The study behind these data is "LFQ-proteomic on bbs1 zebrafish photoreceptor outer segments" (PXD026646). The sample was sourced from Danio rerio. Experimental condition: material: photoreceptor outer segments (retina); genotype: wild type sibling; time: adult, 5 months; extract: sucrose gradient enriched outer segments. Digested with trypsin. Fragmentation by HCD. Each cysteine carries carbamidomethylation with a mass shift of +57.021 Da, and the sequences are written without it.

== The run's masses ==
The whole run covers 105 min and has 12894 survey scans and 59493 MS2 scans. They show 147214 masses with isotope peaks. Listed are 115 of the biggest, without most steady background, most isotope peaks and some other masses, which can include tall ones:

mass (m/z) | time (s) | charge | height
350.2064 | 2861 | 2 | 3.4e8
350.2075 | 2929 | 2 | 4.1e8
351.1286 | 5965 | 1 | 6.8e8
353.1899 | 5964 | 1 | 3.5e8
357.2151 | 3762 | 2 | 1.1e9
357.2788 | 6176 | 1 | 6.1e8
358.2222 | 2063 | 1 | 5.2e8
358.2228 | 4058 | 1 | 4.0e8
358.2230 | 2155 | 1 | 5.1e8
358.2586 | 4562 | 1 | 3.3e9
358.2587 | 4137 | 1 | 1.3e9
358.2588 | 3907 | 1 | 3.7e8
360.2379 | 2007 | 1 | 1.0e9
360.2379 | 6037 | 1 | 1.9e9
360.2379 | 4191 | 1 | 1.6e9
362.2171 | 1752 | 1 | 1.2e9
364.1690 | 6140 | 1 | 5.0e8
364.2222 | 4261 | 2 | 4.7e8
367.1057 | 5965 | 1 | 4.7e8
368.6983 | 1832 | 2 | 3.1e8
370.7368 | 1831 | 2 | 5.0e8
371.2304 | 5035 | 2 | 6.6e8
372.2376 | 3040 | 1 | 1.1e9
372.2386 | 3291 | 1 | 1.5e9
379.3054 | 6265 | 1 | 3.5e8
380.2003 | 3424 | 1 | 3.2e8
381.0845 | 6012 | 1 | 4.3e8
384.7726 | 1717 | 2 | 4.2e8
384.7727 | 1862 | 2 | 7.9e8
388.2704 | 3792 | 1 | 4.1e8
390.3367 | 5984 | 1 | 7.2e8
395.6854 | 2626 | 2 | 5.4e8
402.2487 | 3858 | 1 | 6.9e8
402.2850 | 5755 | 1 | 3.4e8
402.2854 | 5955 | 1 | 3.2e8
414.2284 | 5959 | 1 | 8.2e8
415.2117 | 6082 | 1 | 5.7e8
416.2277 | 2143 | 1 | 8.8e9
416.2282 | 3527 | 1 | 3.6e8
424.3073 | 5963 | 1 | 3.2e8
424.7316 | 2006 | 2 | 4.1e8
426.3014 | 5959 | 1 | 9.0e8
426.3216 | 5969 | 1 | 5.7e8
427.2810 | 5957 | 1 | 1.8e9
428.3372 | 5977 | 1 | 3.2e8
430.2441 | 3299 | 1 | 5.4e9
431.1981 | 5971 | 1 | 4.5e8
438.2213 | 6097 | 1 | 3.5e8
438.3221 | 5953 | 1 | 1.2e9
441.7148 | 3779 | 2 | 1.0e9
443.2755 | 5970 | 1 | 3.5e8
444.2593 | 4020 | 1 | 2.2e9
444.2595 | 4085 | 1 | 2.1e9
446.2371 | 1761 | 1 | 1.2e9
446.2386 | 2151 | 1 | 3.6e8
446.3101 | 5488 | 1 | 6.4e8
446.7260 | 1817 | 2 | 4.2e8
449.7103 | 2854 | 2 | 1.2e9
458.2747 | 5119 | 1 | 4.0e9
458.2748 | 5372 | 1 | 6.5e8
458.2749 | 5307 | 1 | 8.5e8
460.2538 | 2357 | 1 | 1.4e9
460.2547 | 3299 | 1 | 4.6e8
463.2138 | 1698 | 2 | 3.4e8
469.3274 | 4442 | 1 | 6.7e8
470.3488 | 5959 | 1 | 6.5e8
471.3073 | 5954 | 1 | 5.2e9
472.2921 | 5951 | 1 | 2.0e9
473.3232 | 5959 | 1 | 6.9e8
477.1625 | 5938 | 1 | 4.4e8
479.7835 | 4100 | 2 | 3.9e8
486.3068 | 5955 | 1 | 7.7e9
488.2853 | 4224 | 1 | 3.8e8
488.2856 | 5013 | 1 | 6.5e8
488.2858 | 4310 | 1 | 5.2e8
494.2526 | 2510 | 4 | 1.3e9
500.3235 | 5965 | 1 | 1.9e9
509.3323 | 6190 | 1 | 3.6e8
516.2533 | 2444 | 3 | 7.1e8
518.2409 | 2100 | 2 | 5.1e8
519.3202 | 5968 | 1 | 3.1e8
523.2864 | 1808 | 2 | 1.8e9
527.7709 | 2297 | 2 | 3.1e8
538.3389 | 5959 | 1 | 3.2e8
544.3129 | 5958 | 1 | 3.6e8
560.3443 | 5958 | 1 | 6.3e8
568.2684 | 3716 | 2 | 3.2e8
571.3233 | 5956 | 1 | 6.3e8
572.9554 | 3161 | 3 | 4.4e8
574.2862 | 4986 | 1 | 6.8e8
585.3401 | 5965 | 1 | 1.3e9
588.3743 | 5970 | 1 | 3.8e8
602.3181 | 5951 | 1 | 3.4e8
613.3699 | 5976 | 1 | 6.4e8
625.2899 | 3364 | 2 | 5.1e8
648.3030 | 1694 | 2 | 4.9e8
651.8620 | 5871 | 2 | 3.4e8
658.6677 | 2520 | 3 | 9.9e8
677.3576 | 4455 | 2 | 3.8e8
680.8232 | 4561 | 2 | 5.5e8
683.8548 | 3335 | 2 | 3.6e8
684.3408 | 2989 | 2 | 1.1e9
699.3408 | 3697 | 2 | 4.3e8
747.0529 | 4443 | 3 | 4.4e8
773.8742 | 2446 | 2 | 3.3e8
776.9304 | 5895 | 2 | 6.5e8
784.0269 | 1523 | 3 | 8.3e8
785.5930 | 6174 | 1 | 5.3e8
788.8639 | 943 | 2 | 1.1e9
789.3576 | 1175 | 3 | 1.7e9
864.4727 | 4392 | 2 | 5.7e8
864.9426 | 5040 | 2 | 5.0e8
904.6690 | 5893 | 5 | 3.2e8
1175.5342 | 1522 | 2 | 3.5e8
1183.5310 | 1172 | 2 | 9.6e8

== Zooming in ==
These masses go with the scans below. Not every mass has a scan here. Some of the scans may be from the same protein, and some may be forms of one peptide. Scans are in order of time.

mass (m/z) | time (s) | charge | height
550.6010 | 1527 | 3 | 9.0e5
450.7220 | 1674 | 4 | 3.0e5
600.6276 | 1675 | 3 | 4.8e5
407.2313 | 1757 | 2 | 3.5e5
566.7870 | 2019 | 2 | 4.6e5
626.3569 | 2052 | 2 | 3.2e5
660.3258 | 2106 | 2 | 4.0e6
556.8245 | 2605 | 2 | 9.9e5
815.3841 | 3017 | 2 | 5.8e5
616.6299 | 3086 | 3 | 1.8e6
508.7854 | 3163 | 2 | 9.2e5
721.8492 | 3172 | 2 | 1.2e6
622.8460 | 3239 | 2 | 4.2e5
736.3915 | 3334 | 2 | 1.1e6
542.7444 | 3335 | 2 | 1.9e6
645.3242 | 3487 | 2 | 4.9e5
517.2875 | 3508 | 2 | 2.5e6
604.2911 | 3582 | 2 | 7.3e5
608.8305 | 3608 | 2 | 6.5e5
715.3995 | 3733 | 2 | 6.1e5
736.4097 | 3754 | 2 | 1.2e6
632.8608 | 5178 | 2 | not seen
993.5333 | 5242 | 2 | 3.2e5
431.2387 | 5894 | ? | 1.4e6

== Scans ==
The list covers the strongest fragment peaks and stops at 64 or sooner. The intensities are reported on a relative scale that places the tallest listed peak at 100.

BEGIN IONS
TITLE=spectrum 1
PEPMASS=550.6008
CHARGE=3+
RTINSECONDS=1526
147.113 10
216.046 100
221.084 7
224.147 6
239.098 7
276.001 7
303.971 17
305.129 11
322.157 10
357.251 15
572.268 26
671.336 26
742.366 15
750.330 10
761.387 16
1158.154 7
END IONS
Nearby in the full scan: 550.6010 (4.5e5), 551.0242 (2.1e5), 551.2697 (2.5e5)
Suggested sequence: KQDEAVAM[+15.9949]EM[+15.9949]QPLK, fairly confident
Protein: Calcium-transporting ATPase (atp2b3a, A0A8M2BEB4)
Ions assigned: y1 +K (147.113), y3 +PL (357.251), y6 +EM[+15.9949]Q (761.387), b5 (572.268), b6 +V (671.336)

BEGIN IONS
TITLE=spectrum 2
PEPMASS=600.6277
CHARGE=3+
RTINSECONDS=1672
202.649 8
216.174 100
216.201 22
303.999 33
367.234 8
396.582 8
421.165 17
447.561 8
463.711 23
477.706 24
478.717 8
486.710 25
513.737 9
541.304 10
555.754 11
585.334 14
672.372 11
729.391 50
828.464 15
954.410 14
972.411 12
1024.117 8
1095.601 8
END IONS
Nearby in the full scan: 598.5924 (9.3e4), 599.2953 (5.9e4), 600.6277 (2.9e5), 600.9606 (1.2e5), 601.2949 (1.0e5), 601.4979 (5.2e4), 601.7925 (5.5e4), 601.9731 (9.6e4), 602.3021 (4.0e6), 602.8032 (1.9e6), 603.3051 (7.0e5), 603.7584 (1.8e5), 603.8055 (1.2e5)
Suggested sequence: EEDGHHPGLVGSGGPGAVK, fairly confident
Protein: Cell cycle control protein (tmem30aa, F1QEI3)
Ions assigned: y7 (585.334), y8 +S (672.372), y9 +G (729.391), y10 +V (828.464), y13 +PGL (1095.601), b9 (972.411), b9++ (486.710), b8-H2O++ (421.165), b9-H2O (954.410), b9-H2O++ (477.706), b11-H2O++ (555.754), internal PGLV (367.234)

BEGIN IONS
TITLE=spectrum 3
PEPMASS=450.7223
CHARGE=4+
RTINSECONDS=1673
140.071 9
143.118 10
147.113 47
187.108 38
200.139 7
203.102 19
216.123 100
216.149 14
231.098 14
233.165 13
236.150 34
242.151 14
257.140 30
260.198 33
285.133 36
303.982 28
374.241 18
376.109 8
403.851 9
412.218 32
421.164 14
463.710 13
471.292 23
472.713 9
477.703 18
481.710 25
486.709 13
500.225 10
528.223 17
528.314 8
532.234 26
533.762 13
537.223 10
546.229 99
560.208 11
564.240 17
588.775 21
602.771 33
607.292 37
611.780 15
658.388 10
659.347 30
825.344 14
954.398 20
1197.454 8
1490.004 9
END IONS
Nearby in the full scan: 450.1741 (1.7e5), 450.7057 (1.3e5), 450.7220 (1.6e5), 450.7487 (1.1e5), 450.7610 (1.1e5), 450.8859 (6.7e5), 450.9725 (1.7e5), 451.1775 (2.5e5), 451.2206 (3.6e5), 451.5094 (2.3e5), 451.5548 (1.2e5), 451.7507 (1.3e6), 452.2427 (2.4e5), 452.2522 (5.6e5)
Suggested sequence: EEDGHHPGLVGSGGPGAVK, fairly confident
Protein: Cell cycle control protein (tmem30aa, F1QEI3)
Ions assigned: y1 +K (147.113), y4 +GAV (374.241), y5 +P (471.292), y5++ (236.150), y6 +G (528.314), b9++ (486.709), b8-H2O++ (421.164), b9-H2O (954.398), b9-H2O++ (477.703), a2 (231.098)

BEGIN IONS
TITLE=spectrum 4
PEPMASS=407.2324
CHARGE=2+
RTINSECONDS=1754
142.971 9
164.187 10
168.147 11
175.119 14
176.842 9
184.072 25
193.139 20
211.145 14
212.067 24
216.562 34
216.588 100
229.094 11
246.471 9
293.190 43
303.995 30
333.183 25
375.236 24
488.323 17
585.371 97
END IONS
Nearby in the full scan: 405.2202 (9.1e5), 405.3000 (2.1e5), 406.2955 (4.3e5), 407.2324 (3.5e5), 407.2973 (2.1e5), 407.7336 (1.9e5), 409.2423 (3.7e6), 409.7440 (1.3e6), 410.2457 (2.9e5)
Suggested sequence: NNPLISR, confident
Protein: Calcium-transporting ATPase (atp2b3a, A0A8M2BEB4)
Ions assigned: y1 +R (175.119), y3 +IS (375.236), y4 +L (488.323), y5 +P (585.371), y5++ (293.190), b2 +NN (229.094), b2-NH3 (212.067), internal PL (211.145)

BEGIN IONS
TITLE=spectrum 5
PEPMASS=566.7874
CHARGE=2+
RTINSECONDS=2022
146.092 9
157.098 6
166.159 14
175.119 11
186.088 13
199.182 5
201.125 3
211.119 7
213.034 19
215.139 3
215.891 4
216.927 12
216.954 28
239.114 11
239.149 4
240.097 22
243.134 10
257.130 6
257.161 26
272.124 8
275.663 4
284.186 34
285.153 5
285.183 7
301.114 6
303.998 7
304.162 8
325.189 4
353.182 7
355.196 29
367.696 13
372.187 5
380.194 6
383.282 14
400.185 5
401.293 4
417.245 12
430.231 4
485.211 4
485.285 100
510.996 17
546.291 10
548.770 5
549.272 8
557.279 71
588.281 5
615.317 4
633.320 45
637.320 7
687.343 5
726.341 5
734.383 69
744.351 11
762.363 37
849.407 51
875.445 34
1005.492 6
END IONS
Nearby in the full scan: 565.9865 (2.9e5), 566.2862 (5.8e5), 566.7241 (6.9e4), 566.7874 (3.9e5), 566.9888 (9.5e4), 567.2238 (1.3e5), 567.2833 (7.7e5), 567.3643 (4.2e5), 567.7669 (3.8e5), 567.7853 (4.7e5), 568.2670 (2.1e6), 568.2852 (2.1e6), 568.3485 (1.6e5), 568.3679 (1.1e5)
Suggested sequence: QQLESELER picked at isotope +1, confident
Protein: Kinectin 1 (ktn1, E7F049)
Ions assigned: y1 +R (175.119), y2 +E (304.162), y3 +L (417.245), y4 +E (546.291), y5 +S (633.320), y6 +E (762.363), y7 +L (875.445), y6-H2O (744.351), b2-H2O (239.114), b2-NH3 (240.097), b3-NH3 (353.182), parent-H2O++ (557.279)

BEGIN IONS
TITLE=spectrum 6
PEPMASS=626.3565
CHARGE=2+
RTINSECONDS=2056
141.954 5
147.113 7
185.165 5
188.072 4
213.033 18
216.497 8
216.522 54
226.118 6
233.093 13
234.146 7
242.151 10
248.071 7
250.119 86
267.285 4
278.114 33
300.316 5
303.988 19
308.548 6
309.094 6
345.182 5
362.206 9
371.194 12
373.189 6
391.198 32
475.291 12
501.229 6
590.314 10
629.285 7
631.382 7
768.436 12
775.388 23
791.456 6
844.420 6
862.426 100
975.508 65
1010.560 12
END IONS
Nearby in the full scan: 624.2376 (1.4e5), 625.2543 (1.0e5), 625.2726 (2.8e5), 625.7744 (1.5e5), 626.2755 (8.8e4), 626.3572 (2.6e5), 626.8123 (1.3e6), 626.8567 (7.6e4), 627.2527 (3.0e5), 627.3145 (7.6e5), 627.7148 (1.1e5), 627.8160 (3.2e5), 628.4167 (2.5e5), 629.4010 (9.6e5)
Suggested sequence: LQELHAQLTAK, fairly confident
Protein: Kinectin 1 (ktn1, E7F049)
Ions assigned: y1 +K (147.113), y6 (631.382), y7 +H (768.436), y9 +EL (1010.560), b2 +LQ (242.151), b3 +E (371.194)

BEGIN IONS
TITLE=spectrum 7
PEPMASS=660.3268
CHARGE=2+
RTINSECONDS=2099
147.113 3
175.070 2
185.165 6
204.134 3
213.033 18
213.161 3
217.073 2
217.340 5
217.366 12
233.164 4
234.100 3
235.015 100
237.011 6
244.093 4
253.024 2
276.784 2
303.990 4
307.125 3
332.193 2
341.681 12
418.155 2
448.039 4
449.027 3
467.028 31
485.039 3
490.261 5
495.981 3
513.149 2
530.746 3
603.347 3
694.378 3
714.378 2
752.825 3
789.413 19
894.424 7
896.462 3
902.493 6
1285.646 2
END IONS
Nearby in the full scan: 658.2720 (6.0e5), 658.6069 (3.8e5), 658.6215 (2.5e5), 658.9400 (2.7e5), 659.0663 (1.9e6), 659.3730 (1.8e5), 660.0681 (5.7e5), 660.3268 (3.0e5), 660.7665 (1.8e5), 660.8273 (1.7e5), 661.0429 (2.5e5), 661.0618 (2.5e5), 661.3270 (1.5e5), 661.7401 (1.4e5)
Suggested sequence: SSDQLGELGTGAGK, confident
Protein: ATPase inhibitor A, mitochondrial (atp5if1a, A3KNL5)
Ions assigned: y1 +K (147.113), y2 +G (204.134), y4 +GA (332.193), y6 +GT (490.261), y7 +L (603.347), y9 +GE (789.413), y10 +L (902.493), b2 +SS (175.070), b4 +DQ (418.155), y8-H2O (714.378)

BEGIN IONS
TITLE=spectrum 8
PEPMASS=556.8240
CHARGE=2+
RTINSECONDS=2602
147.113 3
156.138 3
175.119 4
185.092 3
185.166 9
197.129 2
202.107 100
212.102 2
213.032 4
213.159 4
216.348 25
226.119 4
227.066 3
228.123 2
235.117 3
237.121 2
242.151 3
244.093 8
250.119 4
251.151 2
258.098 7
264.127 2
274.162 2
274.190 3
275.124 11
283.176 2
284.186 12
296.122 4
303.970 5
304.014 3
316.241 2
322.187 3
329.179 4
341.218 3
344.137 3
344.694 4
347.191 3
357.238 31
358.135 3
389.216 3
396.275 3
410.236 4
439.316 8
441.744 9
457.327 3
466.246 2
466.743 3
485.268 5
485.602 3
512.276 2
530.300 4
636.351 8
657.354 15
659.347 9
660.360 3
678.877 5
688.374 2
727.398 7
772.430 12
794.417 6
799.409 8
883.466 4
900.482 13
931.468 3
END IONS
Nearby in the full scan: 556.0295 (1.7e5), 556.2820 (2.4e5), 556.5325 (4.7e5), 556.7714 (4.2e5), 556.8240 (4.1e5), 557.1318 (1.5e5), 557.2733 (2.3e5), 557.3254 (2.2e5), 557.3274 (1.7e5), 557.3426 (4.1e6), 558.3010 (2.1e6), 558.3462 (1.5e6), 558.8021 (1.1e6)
Suggested sequence: VLQLEQQVR, confident
Protein: Kinectin 1 (ktn1, E7F049)
Ions assigned: y1 +R (175.119), y2 +V (274.190), y4 +QQ (530.300), y5 +E (659.347), y6 +L (772.430), y7 +Q (900.482), b2 +VL (213.159), b3 +Q (341.218), y7-NH3 (883.466), y7-H2O++ (441.744), a2 (185.166)

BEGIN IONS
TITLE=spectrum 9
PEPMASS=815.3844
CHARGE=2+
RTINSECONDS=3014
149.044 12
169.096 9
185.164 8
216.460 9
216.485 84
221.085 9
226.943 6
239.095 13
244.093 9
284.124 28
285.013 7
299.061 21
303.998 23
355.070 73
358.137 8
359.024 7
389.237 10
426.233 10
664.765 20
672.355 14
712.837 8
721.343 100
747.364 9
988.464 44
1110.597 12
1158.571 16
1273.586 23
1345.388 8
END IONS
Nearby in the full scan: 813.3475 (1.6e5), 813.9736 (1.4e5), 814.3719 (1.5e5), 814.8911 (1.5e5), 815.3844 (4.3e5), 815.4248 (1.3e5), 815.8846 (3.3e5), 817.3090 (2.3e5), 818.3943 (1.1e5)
Suggested sequence: TSPADGLSDNPADLEK, fairly confident
Protein: Calcium-transporting ATPase (atp2b3a, A0A8M2BEB4)
Ions assigned: y3 +LEK (389.237), y6 +PAD (672.355), y9 +SDN (988.464), y11 +GL (1158.571), y12 +D (1273.586), y14++ +PA (721.343), y14-NH3++ (712.837), internal ADG (244.093), internal PAD (284.124)

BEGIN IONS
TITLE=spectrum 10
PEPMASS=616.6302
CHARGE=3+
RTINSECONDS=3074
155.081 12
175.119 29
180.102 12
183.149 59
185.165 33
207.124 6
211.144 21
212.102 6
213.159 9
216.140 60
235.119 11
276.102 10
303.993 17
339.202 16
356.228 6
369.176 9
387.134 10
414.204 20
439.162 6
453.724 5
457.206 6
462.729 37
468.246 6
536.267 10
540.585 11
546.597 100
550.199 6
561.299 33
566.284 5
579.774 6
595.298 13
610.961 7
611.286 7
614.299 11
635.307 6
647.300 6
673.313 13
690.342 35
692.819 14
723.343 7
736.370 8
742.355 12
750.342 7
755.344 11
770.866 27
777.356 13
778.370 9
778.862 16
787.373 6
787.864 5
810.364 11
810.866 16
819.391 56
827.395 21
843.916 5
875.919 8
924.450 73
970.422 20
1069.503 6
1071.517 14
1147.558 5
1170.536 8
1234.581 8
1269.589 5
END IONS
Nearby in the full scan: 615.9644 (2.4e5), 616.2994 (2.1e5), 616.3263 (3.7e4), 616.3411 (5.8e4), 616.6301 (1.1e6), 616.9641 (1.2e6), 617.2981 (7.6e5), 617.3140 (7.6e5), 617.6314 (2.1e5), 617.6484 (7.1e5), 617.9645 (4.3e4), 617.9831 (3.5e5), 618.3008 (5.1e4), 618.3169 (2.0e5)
Suggested sequence: PLQM[+15.9949]QYFPHEGTIDR, confident
Protein: Sodium/potassium-transporting ATPase subunit beta (atp1b3a, Q8QHI1)
Ions assigned: y1 +R (175.119), y5 (561.299), y6 +E (690.342), y7 +H (827.395), y7++ (414.204), y8 +P (924.450), y8++ (462.729), y9 +F (1071.517), y9++ (536.267), y10 +Y (1234.581), y12++ +M[+15.9949]Q (755.344), y14++ +LQ (875.919), b2 +PL (211.144), b3 +Q (339.202), b5 +M[+15.9949]Q (614.299), b6 +Y (777.356), b9++ +FPH (579.774), y6-NH3 (673.313), y7-NH3 (810.364), y8-H2O++ (453.724), y12-CH4SO++ (723.343), y13-NH3++ (810.866), y14-CH4SO++ (843.916), b10-H2O (1269.589), b13-H2O++ (770.866), a2 (183.149), parent-CH4SO+++ (595.298), parent-NH3+++ (610.961), internal PH-CO (207.124), internal PH (235.119), internal QM[+15.9949] (276.102), internal M[+15.9949]QY (439.162)

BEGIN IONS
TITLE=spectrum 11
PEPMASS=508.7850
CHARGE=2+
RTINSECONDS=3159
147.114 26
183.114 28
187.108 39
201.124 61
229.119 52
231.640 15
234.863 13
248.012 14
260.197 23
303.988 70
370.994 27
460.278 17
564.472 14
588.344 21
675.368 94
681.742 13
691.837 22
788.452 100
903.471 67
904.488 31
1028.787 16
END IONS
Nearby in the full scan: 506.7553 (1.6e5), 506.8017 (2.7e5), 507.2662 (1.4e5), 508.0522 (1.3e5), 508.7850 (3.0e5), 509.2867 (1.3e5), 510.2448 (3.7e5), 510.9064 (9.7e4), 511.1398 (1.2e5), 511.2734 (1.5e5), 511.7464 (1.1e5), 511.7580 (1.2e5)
Suggested sequence: LDLSQAELK, confident
Protein: Kinectin 1 (ktn1, E7F049)
Ions assigned: y1 +K (147.114), y2 +L (260.197), y4 +AE (460.278), y5 +Q (588.344), y6 +S (675.368), y7 +L (788.452), y8 +D (903.471), b2 +LD (229.119), a2 (201.124)

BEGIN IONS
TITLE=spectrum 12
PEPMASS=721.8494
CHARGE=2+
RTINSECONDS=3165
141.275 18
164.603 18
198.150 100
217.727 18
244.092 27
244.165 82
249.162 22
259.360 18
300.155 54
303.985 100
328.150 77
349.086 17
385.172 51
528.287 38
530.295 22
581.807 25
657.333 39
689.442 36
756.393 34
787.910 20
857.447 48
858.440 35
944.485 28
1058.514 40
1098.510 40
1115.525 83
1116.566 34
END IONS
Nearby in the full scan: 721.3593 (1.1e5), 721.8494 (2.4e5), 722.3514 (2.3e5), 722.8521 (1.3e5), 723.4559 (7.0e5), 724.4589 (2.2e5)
Suggested sequence: [+42.0106]-GDLGNSTVEFHPK, confident
Protein: Calcium-transporting ATPase (atp2b3a, A0A8M2BEB4)
Ions assigned: y2 +PK (244.165), y4 +FH (528.287), y5 +E (657.333), y6 +V (756.393), y7 +T (857.447), y8 +S (944.485), y9 +N (1058.514), b3 +[+42.0106]-GDL (328.150), b4 +G (385.172), y10-NH3 (1098.510), a3 (300.155)

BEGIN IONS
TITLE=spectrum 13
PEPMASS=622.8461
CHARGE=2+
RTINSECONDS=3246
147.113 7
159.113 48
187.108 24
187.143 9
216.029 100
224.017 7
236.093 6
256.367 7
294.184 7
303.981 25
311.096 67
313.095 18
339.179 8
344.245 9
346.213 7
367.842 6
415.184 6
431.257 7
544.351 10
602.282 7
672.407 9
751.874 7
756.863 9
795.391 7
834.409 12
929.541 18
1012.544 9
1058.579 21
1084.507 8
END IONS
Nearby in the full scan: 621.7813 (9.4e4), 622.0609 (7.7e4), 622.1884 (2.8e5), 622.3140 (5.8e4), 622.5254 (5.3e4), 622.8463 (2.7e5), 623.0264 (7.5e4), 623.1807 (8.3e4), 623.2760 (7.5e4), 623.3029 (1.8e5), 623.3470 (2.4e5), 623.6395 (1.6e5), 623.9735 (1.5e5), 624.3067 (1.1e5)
Suggested sequence: SVEGSLQLAVNK, confident
Protein: Kinectin 1 (ktn1, E7F049)
Ions assigned: y1 +K (147.113), y4 +AVN (431.257), y5 +L (544.351), y6 +Q (672.407), y9 +GSL (929.541), y10 +E (1058.579), b2 +SV (187.108), a2 (159.113)

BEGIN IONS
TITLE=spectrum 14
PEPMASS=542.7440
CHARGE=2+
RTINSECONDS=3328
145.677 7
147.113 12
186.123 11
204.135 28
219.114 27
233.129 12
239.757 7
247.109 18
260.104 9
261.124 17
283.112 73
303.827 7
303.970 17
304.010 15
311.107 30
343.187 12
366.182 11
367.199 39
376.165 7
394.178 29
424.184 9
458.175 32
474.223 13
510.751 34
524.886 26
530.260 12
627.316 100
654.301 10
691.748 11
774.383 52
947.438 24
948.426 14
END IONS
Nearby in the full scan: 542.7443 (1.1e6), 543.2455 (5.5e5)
Suggested sequence: M[+15.9949]YFPYYGK, confident
Protein: Sodium/potassium-transporting ATPase subunit beta (atp1b3a, Q8QHI1)
Ions assigned: y1 +K (147.113), y2 +G (204.135), y3 +Y (367.199), y4 +Y (530.260), y5 +P (627.316), y6 +F (774.383), b2 +M[+15.9949]Y (311.107), b3 +F (458.175), y2-H2O (186.123), b2-CH4SO (247.109), b3-CH4SO (394.178), a2 (283.112), internal PY-CO (233.129), internal PY (261.124)

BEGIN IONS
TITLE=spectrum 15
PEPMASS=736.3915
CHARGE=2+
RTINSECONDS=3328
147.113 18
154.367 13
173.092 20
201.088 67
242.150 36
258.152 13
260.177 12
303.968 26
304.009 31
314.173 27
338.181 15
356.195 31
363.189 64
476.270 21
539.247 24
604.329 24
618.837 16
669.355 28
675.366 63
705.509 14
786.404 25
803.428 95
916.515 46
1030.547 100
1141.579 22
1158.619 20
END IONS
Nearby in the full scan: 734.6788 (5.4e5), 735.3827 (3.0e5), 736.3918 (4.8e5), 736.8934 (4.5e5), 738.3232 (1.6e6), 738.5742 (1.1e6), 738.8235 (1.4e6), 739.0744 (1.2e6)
Suggested sequence: AELQNLQAQISEK, confident
Protein: Kinectin 1 (ktn1, E7F049)
Ions assigned: y1 +K (147.113), y3 +SE (363.189), y4 +I (476.270), y5 +Q (604.329), y6 +A (675.366), y6++ (338.181), y7 +Q (803.428), y8 +L (916.515), y9 +N (1030.547), y10 +Q (1158.619), b2 +AE (201.088), b3 +L (314.173), b6 +QNL (669.355), y7-NH3 (786.404), y10-NH3 (1141.579), b5-NH3 (539.247), a2 (173.092), internal LQ (242.150), internal LQN (356.195)

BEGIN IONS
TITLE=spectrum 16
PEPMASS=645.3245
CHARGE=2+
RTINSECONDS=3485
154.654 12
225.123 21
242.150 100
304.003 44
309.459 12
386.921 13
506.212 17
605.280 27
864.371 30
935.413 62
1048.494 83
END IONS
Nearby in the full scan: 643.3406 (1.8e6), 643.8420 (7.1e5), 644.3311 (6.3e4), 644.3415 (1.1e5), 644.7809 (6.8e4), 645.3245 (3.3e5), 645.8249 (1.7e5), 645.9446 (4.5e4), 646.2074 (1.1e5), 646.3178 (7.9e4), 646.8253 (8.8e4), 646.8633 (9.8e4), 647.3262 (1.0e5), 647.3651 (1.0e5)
Suggested sequence: LQIACVVEDDK, confident
Protein: Elongation factor 1-beta (eef1b2, Q7ZV16)
Ions assigned: y4 (506.212), y5 +V (605.280), y7 +CV (864.371), y8 +A (935.413), y9 +I (1048.494), b2 +LQ (242.150), b2-NH3 (225.123)

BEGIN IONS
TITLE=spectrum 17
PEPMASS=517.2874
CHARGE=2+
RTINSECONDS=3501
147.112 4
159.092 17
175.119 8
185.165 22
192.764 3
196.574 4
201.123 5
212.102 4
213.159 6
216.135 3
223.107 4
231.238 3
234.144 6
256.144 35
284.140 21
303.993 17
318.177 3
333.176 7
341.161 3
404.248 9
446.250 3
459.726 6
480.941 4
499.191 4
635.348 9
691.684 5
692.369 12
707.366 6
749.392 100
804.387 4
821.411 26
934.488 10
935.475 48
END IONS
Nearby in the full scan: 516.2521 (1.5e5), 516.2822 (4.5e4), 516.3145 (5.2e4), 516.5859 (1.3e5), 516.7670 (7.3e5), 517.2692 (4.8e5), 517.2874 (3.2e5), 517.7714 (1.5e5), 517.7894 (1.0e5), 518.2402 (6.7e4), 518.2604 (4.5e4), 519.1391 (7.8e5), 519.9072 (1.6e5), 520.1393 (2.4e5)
Suggested sequence: VLNNFLADK, fairly confident
Protein: Elongation factor 1-beta (eef1b2, Q7ZV16)
Ions assigned: y1 +K (147.112), y3 +AD (333.176), y4 +L (446.250), y6 +NF (707.366), y7 +N (821.411), y8 +L (934.488), b2 +VL (213.159), y7-NH3 (804.387), a2 (185.165)

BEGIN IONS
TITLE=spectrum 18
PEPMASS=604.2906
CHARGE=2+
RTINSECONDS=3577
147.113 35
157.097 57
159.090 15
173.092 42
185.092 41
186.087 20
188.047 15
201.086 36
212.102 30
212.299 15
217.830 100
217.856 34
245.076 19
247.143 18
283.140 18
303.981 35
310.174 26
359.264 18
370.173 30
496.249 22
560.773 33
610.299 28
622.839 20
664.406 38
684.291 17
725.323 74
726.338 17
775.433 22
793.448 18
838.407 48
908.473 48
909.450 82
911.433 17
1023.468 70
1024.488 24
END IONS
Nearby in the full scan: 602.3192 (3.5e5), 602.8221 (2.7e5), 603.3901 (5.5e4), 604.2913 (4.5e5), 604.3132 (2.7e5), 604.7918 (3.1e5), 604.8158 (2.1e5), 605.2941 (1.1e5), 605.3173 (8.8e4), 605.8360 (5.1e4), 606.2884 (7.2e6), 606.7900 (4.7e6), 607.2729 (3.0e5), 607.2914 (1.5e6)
Suggested sequence: SPNALDNWYK, confident
Protein: Kinectin 1 (ktn1, E7F049)
Ions assigned: y1 +K (147.113), y2 +Y (310.174), y3 +W (496.249), y4 +N (610.299), y5 +D (725.323), y6 +L (838.407), y7 +A (909.450), y9++ +PN (560.773), b2 +SP (185.092), b4 +NA (370.173), a2 (157.097), internal NA (186.087), internal PN (212.102), internal PNA (283.140), imm W (159.090)
Looks chimeric with: EAVDETGFVIK (2+), giving b2 (201.086), y3 (359.264), y6 (664.406), y7 (793.448), y8 (908.473)

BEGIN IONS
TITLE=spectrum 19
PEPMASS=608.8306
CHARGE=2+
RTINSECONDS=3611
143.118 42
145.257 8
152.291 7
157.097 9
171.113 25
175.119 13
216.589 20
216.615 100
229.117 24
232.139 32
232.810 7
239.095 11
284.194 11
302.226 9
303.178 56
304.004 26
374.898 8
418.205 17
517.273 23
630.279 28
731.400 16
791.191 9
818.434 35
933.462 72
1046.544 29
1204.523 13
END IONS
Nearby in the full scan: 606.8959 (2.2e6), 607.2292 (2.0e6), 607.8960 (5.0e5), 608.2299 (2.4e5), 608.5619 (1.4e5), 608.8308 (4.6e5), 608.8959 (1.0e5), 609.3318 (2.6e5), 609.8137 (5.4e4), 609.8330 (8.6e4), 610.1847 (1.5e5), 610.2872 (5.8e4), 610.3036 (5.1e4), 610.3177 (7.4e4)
Suggested sequence: GIIDSTLVDQR, confident
Protein: a variant or close relative of Calcium-transporting ATPase (atp2b3a, A0A8M2BEB4)
Ions assigned: y1 +R (175.119), y2 +Q (303.178), y3 +D (418.205), y4 +V (517.273), y6 +TL (731.400), y7 +S (818.434), y8 +D (933.462), y9 +I (1046.544), b2 +GI (171.113), b3 +I (284.194), a2 (143.118), internal ID (229.117)

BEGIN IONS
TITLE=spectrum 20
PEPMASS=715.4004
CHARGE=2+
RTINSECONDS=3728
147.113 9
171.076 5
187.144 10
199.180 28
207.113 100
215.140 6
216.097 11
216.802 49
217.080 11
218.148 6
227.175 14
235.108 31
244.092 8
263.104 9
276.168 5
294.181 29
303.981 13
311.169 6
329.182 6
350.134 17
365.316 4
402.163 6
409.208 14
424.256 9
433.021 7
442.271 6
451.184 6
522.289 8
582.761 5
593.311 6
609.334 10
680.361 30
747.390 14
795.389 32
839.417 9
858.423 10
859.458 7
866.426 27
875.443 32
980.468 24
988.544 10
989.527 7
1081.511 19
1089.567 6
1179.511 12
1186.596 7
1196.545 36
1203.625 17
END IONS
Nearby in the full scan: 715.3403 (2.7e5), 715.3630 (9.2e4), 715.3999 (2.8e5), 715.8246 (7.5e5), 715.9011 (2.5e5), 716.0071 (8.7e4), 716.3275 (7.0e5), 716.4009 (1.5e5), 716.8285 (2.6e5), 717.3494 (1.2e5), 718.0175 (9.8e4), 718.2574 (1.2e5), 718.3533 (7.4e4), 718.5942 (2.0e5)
Suggested sequence: LLNTLQEEASIAK, confident
Protein: Kinectin 1 (ktn1, E7F049)
Ions assigned: y1 +K (147.113), y2 +A (218.148), y7 (747.390), y8 +Q (875.443), y9 +L (988.544), y10 +T (1089.567), y11 +N (1203.625), b2 +LL (227.175), b4 +NT (442.271), y8-NH3 (858.423), y11-NH3 (1186.596), y11-H2O++ (593.311), b4-H2O (424.256), a2 (199.180), internal LNT-H2O (311.169), internal LNT (329.182)
Looks chimeric with: SFDTNADGTLDFK (2+), giving b2 (235.108), y2 (294.181), b3 (350.134), y3 (409.208), b4 (451.184), y6 (680.361), y7 (795.389), y8 (866.426), y9 (980.468), y10 (1081.511), y11 (1196.545)

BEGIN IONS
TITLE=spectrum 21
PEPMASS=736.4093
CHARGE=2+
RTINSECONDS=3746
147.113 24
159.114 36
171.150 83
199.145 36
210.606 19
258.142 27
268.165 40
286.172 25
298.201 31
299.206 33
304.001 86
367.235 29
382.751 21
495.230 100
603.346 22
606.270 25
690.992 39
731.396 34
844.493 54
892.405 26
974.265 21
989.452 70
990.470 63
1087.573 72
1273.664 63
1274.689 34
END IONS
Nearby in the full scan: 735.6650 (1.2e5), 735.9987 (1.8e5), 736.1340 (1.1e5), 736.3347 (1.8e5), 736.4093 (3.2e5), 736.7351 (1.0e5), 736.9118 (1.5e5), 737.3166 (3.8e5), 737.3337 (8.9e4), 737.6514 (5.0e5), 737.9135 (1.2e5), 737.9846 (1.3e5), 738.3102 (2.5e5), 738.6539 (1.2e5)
Suggested sequence: VVSVDQLQQSLQK, confident
Protein: Kinectin 1 (ktn1, E7F049)
Ions assigned: y1 +K (147.113), y5 (603.346), y6 +Q (731.396), y7 +L (844.493), y9 +DQ (1087.573), y11 +SV (1273.664), b2 +VV (199.145), b3 +S (286.172), y2-NH3 (258.142), b3-H2O (268.165), b4-H2O (367.235), a2 (171.150)

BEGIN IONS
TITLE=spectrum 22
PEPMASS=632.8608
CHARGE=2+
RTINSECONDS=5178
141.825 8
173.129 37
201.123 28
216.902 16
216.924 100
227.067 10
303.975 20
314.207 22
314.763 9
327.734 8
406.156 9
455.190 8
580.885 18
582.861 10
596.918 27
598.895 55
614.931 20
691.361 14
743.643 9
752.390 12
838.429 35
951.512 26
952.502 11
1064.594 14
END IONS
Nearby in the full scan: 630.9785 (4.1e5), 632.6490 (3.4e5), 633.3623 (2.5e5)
Suggested sequence: SLLLFTNVTEK, fairly confident
Protein: IgLON family member 5 precursor (iglon5, A4JYK9)
Ions assigned: y6 (691.361), y7 +F (838.429), y8 +L (951.512), y9 +L (1064.594), b2 +SL (201.123), b3 +L (314.207), a2 (173.129)

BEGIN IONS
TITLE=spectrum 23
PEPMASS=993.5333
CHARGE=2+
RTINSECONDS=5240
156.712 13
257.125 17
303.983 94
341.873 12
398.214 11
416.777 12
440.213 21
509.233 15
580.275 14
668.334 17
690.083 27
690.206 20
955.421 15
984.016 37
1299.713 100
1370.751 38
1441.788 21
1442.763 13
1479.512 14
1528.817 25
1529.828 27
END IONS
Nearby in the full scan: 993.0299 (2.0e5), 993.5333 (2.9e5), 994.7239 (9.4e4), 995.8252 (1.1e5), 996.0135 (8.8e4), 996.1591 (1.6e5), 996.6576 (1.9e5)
Suggested sequence: QQTVSAAPSQELLTALAEK picked at isotope +1, fairly confident
Protein: Kinectin 1 (ktn1, E7F049)
Ions assigned: y12 (1299.713), y13 +A (1370.751), y14 +A (1441.788), y15 +S (1528.817), b2 +QQ (257.125), b4-NH3 (440.213), b7-H2O (668.334), parent-H2O++ (984.016), y15 13C (1529.828)

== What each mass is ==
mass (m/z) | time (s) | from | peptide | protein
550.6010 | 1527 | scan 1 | KQDEAVAM[+15.9949]EM[+15.9949]QPLK | atp2b3a
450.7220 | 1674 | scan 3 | EEDGHHPGLVGSGGPGAVK | tmem30aa
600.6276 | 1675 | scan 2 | EEDGHHPGLVGSGGPGAVK | tmem30aa
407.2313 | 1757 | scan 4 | NNPLISR | atp2b3a
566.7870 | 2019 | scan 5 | QQLESELER picked at isotope +1 | ktn1
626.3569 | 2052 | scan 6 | LQELHAQLTAK | ktn1
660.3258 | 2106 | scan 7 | SSDQLGELGTGAGK | atp5if1a
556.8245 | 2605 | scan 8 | VLQLEQQVR | ktn1
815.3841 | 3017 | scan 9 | TSPADGLSDNPADLEK | atp2b3a
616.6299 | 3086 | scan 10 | PLQM[+15.9949]QYFPHEGTIDR | atp1b3a
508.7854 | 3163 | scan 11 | LDLSQAELK | ktn1
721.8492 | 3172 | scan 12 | [+42.0106]-GDLGNSTVEFHPK | atp2b3a
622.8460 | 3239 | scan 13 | SVEGSLQLAVNK | ktn1
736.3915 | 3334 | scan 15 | AELQNLQAQISEK | ktn1
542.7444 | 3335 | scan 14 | M[+15.9949]YFPYYGK | atp1b3a
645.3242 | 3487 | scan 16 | LQIACVVEDDK | eef1b2
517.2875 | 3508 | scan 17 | VLNNFLADK | eef1b2
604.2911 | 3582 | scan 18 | SPNALDNWYK | ktn1
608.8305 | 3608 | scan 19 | GIIDSTLVDQR | a variant or close relative of atp2b3a
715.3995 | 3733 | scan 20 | LLNTLQEEASIAK | ktn1
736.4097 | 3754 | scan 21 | VVSVDQLQQSLQK | ktn1
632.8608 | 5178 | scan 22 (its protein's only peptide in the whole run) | SLLLFTNVTEK | iglon5 (rests on one peptide)
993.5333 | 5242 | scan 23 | QQTVSAAPSQELLTALAEK picked at isotope +1 | ktn1
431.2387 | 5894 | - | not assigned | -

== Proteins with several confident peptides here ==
- Scans 1, 4, 9, 12 and 19: 5 peptides of Calcium-transporting ATPase (atp2b3a, A0A8M2BEB4) or of its close relatives.
- Scans 5, 6, 8, 11, 13, 15, 18, 20, 21 and 23: 10 peptides of Kinectin 1 (ktn1, E7F049). These scans cover residues 363-372, 390-402, 603-611, 709-734, 807-818, 856-866, 885-903, 1067-1075 and 1105-1113 of its 1262 residues.
- Scans 10 and 14: 2 peptides of Sodium/potassium-transporting ATPase subunit beta (atp1b3a, Q8QHI1). These scans cover residues 198-220 of its 278 residues.
- Scans 16 and 17: 2 peptides of Elongation factor 1-beta (eef1b2, Q7ZV16). These scans cover residues 14-22 and 187-197 of its 225 residues.